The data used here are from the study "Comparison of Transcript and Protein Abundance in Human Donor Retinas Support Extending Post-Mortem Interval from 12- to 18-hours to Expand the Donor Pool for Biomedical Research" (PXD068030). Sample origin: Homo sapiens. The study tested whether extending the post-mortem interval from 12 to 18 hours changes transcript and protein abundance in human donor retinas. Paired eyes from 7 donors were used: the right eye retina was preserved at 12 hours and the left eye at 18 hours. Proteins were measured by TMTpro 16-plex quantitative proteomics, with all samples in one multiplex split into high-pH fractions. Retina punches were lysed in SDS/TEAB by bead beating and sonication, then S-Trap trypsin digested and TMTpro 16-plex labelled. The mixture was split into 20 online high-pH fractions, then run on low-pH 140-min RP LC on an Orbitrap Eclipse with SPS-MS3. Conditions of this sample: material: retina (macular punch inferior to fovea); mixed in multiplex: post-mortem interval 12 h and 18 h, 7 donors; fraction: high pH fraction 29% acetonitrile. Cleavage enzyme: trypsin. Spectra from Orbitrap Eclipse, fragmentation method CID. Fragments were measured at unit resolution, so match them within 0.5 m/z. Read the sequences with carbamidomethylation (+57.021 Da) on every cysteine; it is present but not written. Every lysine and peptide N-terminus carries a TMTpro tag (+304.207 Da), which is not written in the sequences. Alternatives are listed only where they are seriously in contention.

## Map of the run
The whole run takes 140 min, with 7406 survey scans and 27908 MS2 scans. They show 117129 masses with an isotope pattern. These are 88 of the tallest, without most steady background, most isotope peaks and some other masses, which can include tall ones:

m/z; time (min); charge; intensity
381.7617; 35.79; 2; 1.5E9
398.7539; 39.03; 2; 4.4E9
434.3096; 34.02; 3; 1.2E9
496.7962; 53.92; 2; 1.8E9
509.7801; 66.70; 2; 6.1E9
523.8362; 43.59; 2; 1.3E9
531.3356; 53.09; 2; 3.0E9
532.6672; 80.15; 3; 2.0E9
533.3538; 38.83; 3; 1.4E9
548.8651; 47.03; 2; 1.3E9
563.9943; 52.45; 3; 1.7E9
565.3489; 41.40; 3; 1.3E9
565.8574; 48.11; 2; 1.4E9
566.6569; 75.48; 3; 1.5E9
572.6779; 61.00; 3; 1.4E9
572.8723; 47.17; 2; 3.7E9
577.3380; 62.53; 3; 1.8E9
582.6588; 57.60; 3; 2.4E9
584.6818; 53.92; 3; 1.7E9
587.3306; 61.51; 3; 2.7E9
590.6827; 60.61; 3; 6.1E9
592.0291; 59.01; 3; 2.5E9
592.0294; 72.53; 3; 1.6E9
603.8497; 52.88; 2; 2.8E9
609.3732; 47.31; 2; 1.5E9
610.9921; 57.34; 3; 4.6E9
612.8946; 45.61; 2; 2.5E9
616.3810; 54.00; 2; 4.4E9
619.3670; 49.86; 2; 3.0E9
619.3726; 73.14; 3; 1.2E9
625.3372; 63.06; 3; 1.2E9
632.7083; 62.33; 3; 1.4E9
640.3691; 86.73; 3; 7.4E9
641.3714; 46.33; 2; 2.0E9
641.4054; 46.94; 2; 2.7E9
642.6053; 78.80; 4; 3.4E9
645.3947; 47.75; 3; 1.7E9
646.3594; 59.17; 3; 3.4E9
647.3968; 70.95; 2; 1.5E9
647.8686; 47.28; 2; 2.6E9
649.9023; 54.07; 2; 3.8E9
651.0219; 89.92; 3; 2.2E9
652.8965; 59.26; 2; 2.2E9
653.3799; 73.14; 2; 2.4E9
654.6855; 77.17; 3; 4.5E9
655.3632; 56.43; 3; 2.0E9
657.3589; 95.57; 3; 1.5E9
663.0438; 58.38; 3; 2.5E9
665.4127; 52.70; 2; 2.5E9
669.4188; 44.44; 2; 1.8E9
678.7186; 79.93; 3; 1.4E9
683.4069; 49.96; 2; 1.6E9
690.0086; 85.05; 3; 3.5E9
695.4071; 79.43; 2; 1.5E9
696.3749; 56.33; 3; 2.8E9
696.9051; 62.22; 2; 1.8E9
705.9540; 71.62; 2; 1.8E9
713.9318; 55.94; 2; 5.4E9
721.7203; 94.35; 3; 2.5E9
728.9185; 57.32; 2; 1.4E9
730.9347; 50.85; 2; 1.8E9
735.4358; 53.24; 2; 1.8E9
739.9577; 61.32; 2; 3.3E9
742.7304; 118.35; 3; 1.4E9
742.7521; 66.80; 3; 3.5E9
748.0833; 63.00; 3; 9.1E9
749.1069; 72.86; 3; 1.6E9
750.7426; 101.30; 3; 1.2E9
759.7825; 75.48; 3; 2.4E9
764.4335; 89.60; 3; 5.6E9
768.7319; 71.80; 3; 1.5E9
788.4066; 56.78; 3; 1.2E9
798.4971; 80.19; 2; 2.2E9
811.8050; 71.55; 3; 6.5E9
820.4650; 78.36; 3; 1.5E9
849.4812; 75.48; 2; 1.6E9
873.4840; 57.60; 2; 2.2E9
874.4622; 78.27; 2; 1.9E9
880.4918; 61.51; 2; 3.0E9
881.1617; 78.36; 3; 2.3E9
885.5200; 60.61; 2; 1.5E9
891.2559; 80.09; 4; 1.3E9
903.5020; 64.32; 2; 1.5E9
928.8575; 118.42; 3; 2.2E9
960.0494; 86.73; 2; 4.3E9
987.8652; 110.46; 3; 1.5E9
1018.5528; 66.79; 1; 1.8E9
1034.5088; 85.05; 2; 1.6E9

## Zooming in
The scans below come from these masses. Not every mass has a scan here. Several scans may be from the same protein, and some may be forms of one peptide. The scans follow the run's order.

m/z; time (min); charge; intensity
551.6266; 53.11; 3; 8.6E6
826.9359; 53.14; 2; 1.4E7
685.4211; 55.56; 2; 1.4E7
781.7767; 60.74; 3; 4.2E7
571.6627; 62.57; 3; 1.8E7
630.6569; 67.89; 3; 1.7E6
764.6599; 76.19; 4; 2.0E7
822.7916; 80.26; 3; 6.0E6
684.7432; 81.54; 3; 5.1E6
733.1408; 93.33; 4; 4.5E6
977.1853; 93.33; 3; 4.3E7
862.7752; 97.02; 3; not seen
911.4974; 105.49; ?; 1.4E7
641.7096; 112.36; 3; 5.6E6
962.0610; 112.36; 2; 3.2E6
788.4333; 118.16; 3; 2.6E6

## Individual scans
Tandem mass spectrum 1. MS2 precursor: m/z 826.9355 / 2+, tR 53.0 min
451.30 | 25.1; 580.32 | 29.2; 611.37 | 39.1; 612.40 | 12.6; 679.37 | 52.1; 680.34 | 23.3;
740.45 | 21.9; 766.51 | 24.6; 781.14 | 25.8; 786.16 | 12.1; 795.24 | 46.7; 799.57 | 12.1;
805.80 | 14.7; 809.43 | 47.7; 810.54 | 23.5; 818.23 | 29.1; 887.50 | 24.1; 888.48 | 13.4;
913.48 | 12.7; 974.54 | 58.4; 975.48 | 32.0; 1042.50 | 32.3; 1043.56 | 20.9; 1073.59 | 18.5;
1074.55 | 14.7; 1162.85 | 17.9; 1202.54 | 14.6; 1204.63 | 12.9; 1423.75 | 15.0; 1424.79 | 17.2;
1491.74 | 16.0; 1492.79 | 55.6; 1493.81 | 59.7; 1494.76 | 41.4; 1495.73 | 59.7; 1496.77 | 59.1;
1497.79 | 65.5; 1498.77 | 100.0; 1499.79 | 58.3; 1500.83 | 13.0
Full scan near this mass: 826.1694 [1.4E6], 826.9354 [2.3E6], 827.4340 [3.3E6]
Interpreted peaks:
m/z 451.30: y1 +K
m/z 611.37: y2 +C
m/z 740.45: y3 +E
m/z 887.50: y4 +F
m/z 974.54: y5 +S
m/z 1073.59: y6 +V
m/z 1204.63: y7 +M
m/z 580.32: b3 +GSM
m/z 679.37: b4 +V
m/z 766.51: b5 +S
m/z 913.48: b6 +F
m/z 1042.50: b7 +E
m/z 1202.54: b8 +C
m/z 818.23: precursor-H2O++
m/z 612.40: y2 13C
m/z 680.34: b4 13C
m/z 888.48: y4 13C
m/z 975.48: y5 13C
m/z 1043.56: b7 13C
m/z 1074.55: y6 13C
Ranked matches: {"GSMVSFECK": "99%"}
From: Neuronal cell adhesion molecule (NRCAM, Q92823)

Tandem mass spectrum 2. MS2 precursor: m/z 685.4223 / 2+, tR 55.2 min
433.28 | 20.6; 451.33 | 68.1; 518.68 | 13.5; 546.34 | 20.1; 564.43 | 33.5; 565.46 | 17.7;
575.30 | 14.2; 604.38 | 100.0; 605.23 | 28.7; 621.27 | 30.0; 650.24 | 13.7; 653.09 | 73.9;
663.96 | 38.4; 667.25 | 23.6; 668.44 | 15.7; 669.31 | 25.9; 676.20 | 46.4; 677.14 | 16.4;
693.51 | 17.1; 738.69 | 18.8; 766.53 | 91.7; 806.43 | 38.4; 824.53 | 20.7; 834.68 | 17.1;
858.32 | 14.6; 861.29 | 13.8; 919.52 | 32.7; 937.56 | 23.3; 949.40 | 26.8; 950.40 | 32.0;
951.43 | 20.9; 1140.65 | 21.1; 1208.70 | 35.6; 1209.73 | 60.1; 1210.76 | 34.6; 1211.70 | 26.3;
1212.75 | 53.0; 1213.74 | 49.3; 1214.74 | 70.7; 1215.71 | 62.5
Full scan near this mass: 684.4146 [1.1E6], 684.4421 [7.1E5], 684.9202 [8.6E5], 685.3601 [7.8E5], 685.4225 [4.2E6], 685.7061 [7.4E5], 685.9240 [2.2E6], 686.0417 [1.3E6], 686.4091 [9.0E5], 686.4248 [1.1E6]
Interpreted peaks:
m/z 451.33: y1 +K
m/z 564.43: y2 +L
m/z 693.51: b4
m/z 806.43: b5 +L
m/z 919.52: b6 +L
m/z 433.28: y1-H2O
m/z 546.34: y2-H2O
m/z 676.20: precursor-H2O++
Ranked matches: {"MAADLLK": "55%"}

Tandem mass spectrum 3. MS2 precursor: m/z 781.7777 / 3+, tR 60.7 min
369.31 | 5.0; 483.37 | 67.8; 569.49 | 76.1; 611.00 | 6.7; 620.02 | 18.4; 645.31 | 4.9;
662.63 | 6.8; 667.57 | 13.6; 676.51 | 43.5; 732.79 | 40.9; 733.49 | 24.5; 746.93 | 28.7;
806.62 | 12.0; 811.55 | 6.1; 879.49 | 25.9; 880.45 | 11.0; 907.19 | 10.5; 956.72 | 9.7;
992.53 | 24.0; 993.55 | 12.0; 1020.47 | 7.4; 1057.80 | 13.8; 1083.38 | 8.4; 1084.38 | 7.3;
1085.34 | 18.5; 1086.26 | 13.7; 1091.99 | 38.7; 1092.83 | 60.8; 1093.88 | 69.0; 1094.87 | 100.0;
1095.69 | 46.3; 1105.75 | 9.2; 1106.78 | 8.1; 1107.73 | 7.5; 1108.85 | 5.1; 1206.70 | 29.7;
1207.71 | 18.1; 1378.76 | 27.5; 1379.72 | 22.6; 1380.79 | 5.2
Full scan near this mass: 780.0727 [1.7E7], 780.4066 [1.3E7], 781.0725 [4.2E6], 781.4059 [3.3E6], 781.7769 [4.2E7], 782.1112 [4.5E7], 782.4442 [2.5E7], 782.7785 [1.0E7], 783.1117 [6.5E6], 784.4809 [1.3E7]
Interpreted peaks:
m/z 645.31: y5
m/z 879.49: y7 +FS
m/z 992.53: y8 +I
m/z 1105.75: y9 +I
m/z 1206.70: y10 +T
m/z 1378.76: y12 +GD
m/z 369.31: b1++ +K
m/z 483.37: b3++ +ID
m/z 569.49: b5++ +GD
m/z 620.02: b6++ +T
m/z 676.51: b7++ +I
m/z 732.79: b8++ +I
m/z 806.62: b9++ +F
m/z 907.19: b11++ +SN
m/z 956.72: b12++ +V
m/z 1020.47: b13++ +Q
m/z 1085.34: b14++ +E
m/z 667.57: b7-H2O++
m/z 880.45: y7 13C
m/z 993.55: y8 13C
m/z 1106.78: y9 13C
m/z 1207.71: y10 13C
m/z 1379.72: y12 13C
Ranked matches: {"KIDGDTIIFSNVQER": "99%"}
From: Neuronal cell adhesion molecule (NRCAM, Q92823)

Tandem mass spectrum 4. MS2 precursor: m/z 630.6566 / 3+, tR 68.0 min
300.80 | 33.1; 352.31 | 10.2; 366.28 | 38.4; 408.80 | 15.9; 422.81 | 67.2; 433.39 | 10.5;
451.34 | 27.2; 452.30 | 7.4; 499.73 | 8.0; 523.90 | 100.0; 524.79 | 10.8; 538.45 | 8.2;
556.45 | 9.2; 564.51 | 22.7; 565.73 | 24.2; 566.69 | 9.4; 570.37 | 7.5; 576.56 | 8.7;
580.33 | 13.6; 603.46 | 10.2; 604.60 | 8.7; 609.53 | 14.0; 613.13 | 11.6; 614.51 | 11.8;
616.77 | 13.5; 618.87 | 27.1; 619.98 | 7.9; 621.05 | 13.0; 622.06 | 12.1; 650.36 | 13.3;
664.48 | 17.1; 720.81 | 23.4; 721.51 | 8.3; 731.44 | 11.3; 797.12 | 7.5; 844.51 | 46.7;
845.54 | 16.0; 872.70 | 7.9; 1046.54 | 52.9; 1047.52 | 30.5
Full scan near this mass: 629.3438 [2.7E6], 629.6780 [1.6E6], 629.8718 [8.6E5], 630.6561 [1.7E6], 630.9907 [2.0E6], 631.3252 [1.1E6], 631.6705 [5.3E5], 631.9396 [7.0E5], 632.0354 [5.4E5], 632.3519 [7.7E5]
Interpreted peaks:
m/z 650.36: y5
m/z 1046.54: y9
m/z 523.90: y9++
m/z 580.33: y10++ +L
m/z 300.80: b3++ +THG
m/z 731.44: b4 +M
m/z 366.28: b4++
m/z 844.51: b5 +L
m/z 422.81: b5++
m/z 499.73: b7++ +PG
m/z 556.45: b8++ +L
m/z 621.05: b9++ +E
m/z 570.37: b13+++
m/z 845.54: b5 13C
m/z 1047.52: y9 13C
Ranked matches: {"THGMLPGLEPFSHY": "90%"}
From: Neuronal cell adhesion molecule (NRCAM, Q92823)

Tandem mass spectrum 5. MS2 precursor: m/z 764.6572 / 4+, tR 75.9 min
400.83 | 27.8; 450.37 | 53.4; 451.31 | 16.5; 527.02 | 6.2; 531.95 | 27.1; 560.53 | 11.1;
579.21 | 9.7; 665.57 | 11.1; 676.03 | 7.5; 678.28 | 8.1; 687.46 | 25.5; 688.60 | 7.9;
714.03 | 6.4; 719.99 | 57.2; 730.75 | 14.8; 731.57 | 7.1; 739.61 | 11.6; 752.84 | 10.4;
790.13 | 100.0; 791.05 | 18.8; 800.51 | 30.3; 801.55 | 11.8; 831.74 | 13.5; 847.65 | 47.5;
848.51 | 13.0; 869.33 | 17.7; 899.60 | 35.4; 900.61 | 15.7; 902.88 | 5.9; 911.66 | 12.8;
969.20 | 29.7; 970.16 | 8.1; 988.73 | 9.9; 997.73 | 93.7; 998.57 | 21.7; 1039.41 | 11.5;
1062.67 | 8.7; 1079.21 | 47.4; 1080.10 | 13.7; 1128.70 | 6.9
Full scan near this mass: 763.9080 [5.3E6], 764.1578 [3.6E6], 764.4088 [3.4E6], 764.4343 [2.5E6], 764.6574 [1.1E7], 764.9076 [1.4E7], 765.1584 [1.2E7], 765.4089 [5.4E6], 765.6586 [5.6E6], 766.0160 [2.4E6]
Interpreted peaks:
m/z 676.03: y9++
m/z 790.13: y11++ +PM
m/z 527.02: y11+++
m/z 847.65: y12++ +D
m/z 911.66: y13++ +Q
m/z 969.20: y14++ +D
m/z 997.73: y15++ +G
m/z 665.57: y15+++
m/z 1079.21: y16++ +Y
m/z 719.99: y16+++
m/z 1128.70: y17++ +V
m/z 752.84: y17+++
m/z 687.46: b4
m/z 800.51: b5 +I
m/z 899.60: b6 +V
m/z 450.37: b6++
m/z 1062.67: b7 +Y
m/z 531.95: b7++
m/z 560.53: b8++ +G
m/z 739.61: b11++ +DQD
m/z 688.60: b4 13C
m/z 801.55: b5 13C
m/z 900.61: b6 13C
Ranked matches: {"TPALIVYGDQDPMGQTSFEHLK": "90%"}
From: Putative protein-lysine deacylase ABHD14B (ABHD14B, Q96IU4)

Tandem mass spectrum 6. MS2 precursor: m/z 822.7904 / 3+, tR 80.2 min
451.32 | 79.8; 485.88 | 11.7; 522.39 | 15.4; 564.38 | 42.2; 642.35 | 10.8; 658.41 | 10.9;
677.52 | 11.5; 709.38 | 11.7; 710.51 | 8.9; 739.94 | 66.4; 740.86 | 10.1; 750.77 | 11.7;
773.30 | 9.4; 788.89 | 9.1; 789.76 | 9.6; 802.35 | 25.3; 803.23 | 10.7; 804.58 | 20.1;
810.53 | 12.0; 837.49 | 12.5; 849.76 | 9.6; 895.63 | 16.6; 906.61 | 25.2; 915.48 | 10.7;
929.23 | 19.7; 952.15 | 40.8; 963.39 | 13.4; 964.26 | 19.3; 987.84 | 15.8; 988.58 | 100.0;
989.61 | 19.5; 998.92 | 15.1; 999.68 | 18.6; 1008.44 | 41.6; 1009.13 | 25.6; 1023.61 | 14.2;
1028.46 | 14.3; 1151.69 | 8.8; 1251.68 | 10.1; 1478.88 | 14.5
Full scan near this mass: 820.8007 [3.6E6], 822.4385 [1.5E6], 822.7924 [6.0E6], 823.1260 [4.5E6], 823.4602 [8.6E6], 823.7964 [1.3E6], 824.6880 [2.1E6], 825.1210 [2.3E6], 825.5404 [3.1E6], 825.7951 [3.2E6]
Interpreted peaks:
m/z 451.32: y1 +K
m/z 564.38: y2 +L
m/z 677.52: y3 +L
m/z 837.49: y4 +C
m/z 1023.61: y6 +GE
m/z 1151.69: y7 +Q
m/z 1478.88: y10 +PMV
m/z 739.94: y10++
m/z 789.76: y11++ +V
m/z 802.35: b5
m/z 658.41: b10++
m/z 750.77: b12++ +QG
m/z 895.63: b14++ +EC
m/z 952.15: b15++ +L
m/z 1008.44: b16++ +L
m/z 999.68: b16-H2O++
m/z 988.58: b7 or y15++
m/z 803.23: b5 13C
Ranked matches: {"EGPTLSVPMVQGECLLK": "99%"}
From: Zinc phosphodiesterase ELAC protein 2 (ELAC2, Q9BQ52)

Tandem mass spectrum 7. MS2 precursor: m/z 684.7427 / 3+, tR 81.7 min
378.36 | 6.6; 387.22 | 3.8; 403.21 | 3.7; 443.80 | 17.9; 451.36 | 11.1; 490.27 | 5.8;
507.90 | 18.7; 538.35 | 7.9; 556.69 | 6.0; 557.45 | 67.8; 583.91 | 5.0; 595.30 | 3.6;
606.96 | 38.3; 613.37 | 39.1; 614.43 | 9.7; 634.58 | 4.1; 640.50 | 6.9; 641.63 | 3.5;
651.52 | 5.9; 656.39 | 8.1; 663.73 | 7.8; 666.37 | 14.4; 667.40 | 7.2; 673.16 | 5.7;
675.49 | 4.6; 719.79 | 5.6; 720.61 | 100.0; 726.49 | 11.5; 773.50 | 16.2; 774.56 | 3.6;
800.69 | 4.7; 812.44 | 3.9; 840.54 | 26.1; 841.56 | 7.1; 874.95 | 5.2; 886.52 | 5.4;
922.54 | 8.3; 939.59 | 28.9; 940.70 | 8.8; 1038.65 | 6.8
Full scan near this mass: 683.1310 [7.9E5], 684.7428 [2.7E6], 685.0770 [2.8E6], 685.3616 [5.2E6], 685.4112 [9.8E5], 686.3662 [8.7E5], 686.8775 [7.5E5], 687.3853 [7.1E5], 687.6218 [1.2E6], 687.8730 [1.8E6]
Interpreted peaks:
m/z 403.21: y3 +VER
m/z 613.37: y5 +PI
m/z 726.49: y6 +L
m/z 840.54: y7 +N
m/z 939.59: y8 +V
m/z 1038.65: y9 +V
m/z 583.91: y10++ +Q
m/z 640.50: y11++ +L
m/z 490.27: b2 +GQ
m/z 773.50: b5 +PSV
m/z 886.52: b6 +L
m/z 443.80: b6++
m/z 507.90: b7++ +Q
m/z 557.45: b8++ +V
m/z 606.96: b9++ +V
m/z 720.61: b11++ +NL
m/z 595.30: y5-H2O
m/z 922.54: y8-NH3
m/z 656.39: b4-H2O
m/z 614.43: y5 13C
m/z 774.56: b5 13C
m/z 841.56: y7 13C
m/z 940.70: y8 13C
Ranked matches: {"GQPSVLQVVNLPIVER": "99%"}
From: Prothrombin (F2, P00734)

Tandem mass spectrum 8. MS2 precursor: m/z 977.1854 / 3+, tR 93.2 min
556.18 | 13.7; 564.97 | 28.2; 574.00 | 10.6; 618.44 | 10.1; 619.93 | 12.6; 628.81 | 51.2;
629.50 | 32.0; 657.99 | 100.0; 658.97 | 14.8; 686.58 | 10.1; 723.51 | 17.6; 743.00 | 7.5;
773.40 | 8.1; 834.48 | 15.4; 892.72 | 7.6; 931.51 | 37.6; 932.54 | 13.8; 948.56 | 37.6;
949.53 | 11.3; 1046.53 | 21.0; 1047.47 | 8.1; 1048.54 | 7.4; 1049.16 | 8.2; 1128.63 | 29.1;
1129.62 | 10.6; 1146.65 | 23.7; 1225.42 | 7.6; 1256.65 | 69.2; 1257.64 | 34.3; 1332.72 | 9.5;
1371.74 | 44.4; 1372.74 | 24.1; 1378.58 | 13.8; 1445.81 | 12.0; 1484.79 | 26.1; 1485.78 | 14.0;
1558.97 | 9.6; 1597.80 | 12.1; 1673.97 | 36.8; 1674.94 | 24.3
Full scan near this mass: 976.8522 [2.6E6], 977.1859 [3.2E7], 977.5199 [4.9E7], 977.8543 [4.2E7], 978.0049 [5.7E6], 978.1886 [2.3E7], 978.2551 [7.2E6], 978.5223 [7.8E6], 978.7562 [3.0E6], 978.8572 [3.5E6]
Interpreted peaks:
m/z 773.40: y6
m/z 931.51: y8 +GT
m/z 1046.53: y9 +D
m/z 1256.65: y11 +PI
m/z 628.81: y11++
m/z 1371.74: y12 +D
m/z 686.58: y12++
m/z 1484.79: y13 +I
m/z 743.00: y13++
m/z 1597.80: y14 +I
m/z 892.72: y15++ +W
m/z 618.44: b3 +SIL
m/z 834.48: b5 +TD
m/z 948.56: b6 +N
m/z 1146.65: b8 +PT
m/z 574.00: b8++
m/z 1332.72: b9 +W
m/z 1445.81: b10 +I
m/z 723.51: b10++
m/z 1558.97: b11 +I
m/z 1673.97: b12 +D
m/z 1378.58: b22++
m/z 619.93: y11-H2O++
m/z 1128.63: b8-H2O
m/z 932.54: y8 13C
m/z 949.53: b6 13C
m/z 1047.47: y9 13C
m/z 1257.64: y11 13C
m/z 1372.74: y12 13C
m/z 1485.78: y13 13C
m/z 1674.94: b12 13C
Ranked matches: {"SILTDNPTWIIDPIDGTTNFVHR": "99%"}
From: Inositol monophosphatase 1 (IMPA1, P29218)

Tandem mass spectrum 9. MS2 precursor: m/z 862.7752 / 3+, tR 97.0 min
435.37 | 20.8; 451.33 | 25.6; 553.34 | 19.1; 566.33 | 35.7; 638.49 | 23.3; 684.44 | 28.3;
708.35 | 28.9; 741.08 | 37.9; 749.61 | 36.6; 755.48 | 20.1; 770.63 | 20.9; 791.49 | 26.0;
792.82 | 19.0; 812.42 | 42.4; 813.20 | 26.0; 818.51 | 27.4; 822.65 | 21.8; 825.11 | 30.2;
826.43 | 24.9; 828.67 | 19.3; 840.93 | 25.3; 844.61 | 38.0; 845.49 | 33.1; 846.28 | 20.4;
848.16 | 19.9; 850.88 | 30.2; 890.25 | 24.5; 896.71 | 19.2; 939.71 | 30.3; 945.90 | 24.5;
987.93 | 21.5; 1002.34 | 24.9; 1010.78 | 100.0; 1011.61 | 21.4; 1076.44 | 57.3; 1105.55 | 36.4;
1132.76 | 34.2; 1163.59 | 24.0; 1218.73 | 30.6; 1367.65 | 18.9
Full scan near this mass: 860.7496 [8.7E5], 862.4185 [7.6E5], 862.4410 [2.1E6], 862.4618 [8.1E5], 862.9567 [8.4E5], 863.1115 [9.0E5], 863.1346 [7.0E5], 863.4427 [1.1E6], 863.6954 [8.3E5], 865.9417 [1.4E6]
Interpreted peaks:
m/z 435.37: y3 +LFR
m/z 566.33: y4 +M
m/z 1076.44: y8
m/z 1163.59: y9 +S
m/z 1367.65: y11 +GM[+15.9949]
m/z 684.44: y11++
m/z 741.08: y12++ +I
m/z 840.93: y14++ +AE
m/z 1105.55: b8
m/z 553.34: b8++
m/z 1218.73: b9 +I
m/z 638.49: b10++ +G
m/z 755.48: b12++ +M[+15.9949]S
m/z 1010.78: b16++
m/z 1132.76: b18++ +ML
Ranked matches: {"IVEGSDAEIGM[+15.9949]SPWQVMLFR selected as M+1": "90%"}
From: Prothrombin (F2, P00734)

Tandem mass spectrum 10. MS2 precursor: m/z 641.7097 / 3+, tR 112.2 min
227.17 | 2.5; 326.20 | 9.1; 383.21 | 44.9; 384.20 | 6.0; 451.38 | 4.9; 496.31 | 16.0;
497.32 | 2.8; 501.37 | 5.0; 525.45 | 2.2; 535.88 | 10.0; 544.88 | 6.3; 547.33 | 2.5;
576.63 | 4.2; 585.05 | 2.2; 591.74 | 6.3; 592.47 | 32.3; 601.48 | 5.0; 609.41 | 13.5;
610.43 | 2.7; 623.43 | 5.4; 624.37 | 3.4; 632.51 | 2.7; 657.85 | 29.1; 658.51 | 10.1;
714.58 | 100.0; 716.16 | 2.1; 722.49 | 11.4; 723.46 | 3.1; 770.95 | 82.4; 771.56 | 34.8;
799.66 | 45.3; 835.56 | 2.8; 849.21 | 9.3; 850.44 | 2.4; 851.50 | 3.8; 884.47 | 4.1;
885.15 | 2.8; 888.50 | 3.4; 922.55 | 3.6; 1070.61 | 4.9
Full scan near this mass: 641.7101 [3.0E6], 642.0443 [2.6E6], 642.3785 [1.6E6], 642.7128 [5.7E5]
Interpreted peaks:
m/z 227.17: y2 +AH
m/z 326.20: y3 +V
m/z 383.21: y4 +G
m/z 496.31: y5 +L
m/z 609.41: y6 +L
m/z 722.49: y7 +L
m/z 835.56: y8 +I
m/z 922.55: y9 +S
m/z 547.33: b2 +EI
m/z 888.50: b5 +PDE
m/z 544.88: b7++ +IS
m/z 601.48: b8++ +I
m/z 657.85: b9++ +L
m/z 714.58: b10++ +L
m/z 770.95: b11++ +L
m/z 799.66: b12++ +G
m/z 849.21: b13++ +V
m/z 884.47: b14++ +A
m/z 1070.61: b7-H2O
m/z 535.88: b7-H2O++
m/z 592.47: b8-H2O++
m/z 384.20: y4 13C
m/z 497.32: y5 13C
m/z 610.43: y6 13C
m/z 723.46: y7 13C
Ranked matches: {"EIPDEISILLLGVAH": "99%"}
From: Pigment epithelium-derived factor (SERPINF1, P36955)

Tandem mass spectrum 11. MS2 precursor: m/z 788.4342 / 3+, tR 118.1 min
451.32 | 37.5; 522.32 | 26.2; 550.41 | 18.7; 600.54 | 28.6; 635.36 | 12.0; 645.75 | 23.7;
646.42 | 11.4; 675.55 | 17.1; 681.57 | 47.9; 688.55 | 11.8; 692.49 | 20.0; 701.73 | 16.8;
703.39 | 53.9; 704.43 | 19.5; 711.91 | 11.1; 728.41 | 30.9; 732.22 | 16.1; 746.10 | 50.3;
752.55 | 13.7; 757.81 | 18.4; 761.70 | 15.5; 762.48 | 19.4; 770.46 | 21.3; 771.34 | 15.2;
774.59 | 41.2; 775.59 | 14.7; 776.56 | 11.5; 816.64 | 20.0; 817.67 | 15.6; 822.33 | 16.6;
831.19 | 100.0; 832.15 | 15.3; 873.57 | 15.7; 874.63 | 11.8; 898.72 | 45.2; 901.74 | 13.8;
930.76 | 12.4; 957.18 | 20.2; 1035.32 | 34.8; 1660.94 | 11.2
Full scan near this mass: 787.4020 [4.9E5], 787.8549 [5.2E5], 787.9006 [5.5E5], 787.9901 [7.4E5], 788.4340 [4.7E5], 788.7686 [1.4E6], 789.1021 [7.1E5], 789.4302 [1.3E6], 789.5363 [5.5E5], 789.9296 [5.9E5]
Interpreted peaks:
m/z 703.39: y6
m/z 816.64: y7 +L
m/z 873.57: y8 +G
m/z 688.55: b4
m/z 645.75: b9++
m/z 681.57: b10++ +A
m/z 746.10: b11++ +E
m/z 774.59: b12++ +G
m/z 1660.94: b13 +L
m/z 831.19: b13++
m/z 1035.32: b17++
m/z 704.43: y6 13C
Ranked matches: {"GNVLSLECIAEGLPTPIIY": "90%"}
From: Neuronal cell adhesion molecule (NRCAM, Q92823)

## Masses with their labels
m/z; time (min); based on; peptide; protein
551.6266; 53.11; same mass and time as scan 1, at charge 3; GSMVSFECK; NRCAM
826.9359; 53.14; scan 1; GSMVSFECK; NRCAM
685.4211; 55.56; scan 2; MAADLLK (uncertain); -
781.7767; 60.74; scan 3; KIDGDTIIFSNVQER; NRCAM
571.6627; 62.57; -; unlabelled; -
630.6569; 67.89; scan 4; THGMLPGLEPFSHY; NRCAM
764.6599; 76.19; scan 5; TPALIVYGDQDPMGQTSFEHLK; ABHD14B
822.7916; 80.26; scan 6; EGPTLSVPMVQGECLLK; ELAC2
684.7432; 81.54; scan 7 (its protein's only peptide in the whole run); GQPSVLQVVNLPIVER; F2 (rests on one peptide)
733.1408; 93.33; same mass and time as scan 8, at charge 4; SILTDNPTWIIDPIDGTTNFVHR; IMPA1
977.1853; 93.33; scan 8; SILTDNPTWIIDPIDGTTNFVHR; IMPA1
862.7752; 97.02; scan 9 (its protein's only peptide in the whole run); IVEGSDAEIGM[+15.9949]SPWQVMLFR selected as M+1; F2 (rests on one peptide)
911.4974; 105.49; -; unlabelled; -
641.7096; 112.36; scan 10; EIPDEISILLLGVAH; SERPINF1
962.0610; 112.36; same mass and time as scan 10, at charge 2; EIPDEISILLLGVAH; SERPINF1
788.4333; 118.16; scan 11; GNVLSLECIAEGLPTPIIY; NRCAM

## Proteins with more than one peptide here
- Scans 1, 3, 4 and 11: 4 peptides of Neuronal cell adhesion molecule (NRCAM, Q92823). These scans cover residues 285-303, 411-425, 560-568 and 911-924 of its 1304 residues.
- Scans 7 and 9: 2 peptides of Prothrombin (F2, P00734). These scans cover residues 364-383 and 518-533 of its 622 residues.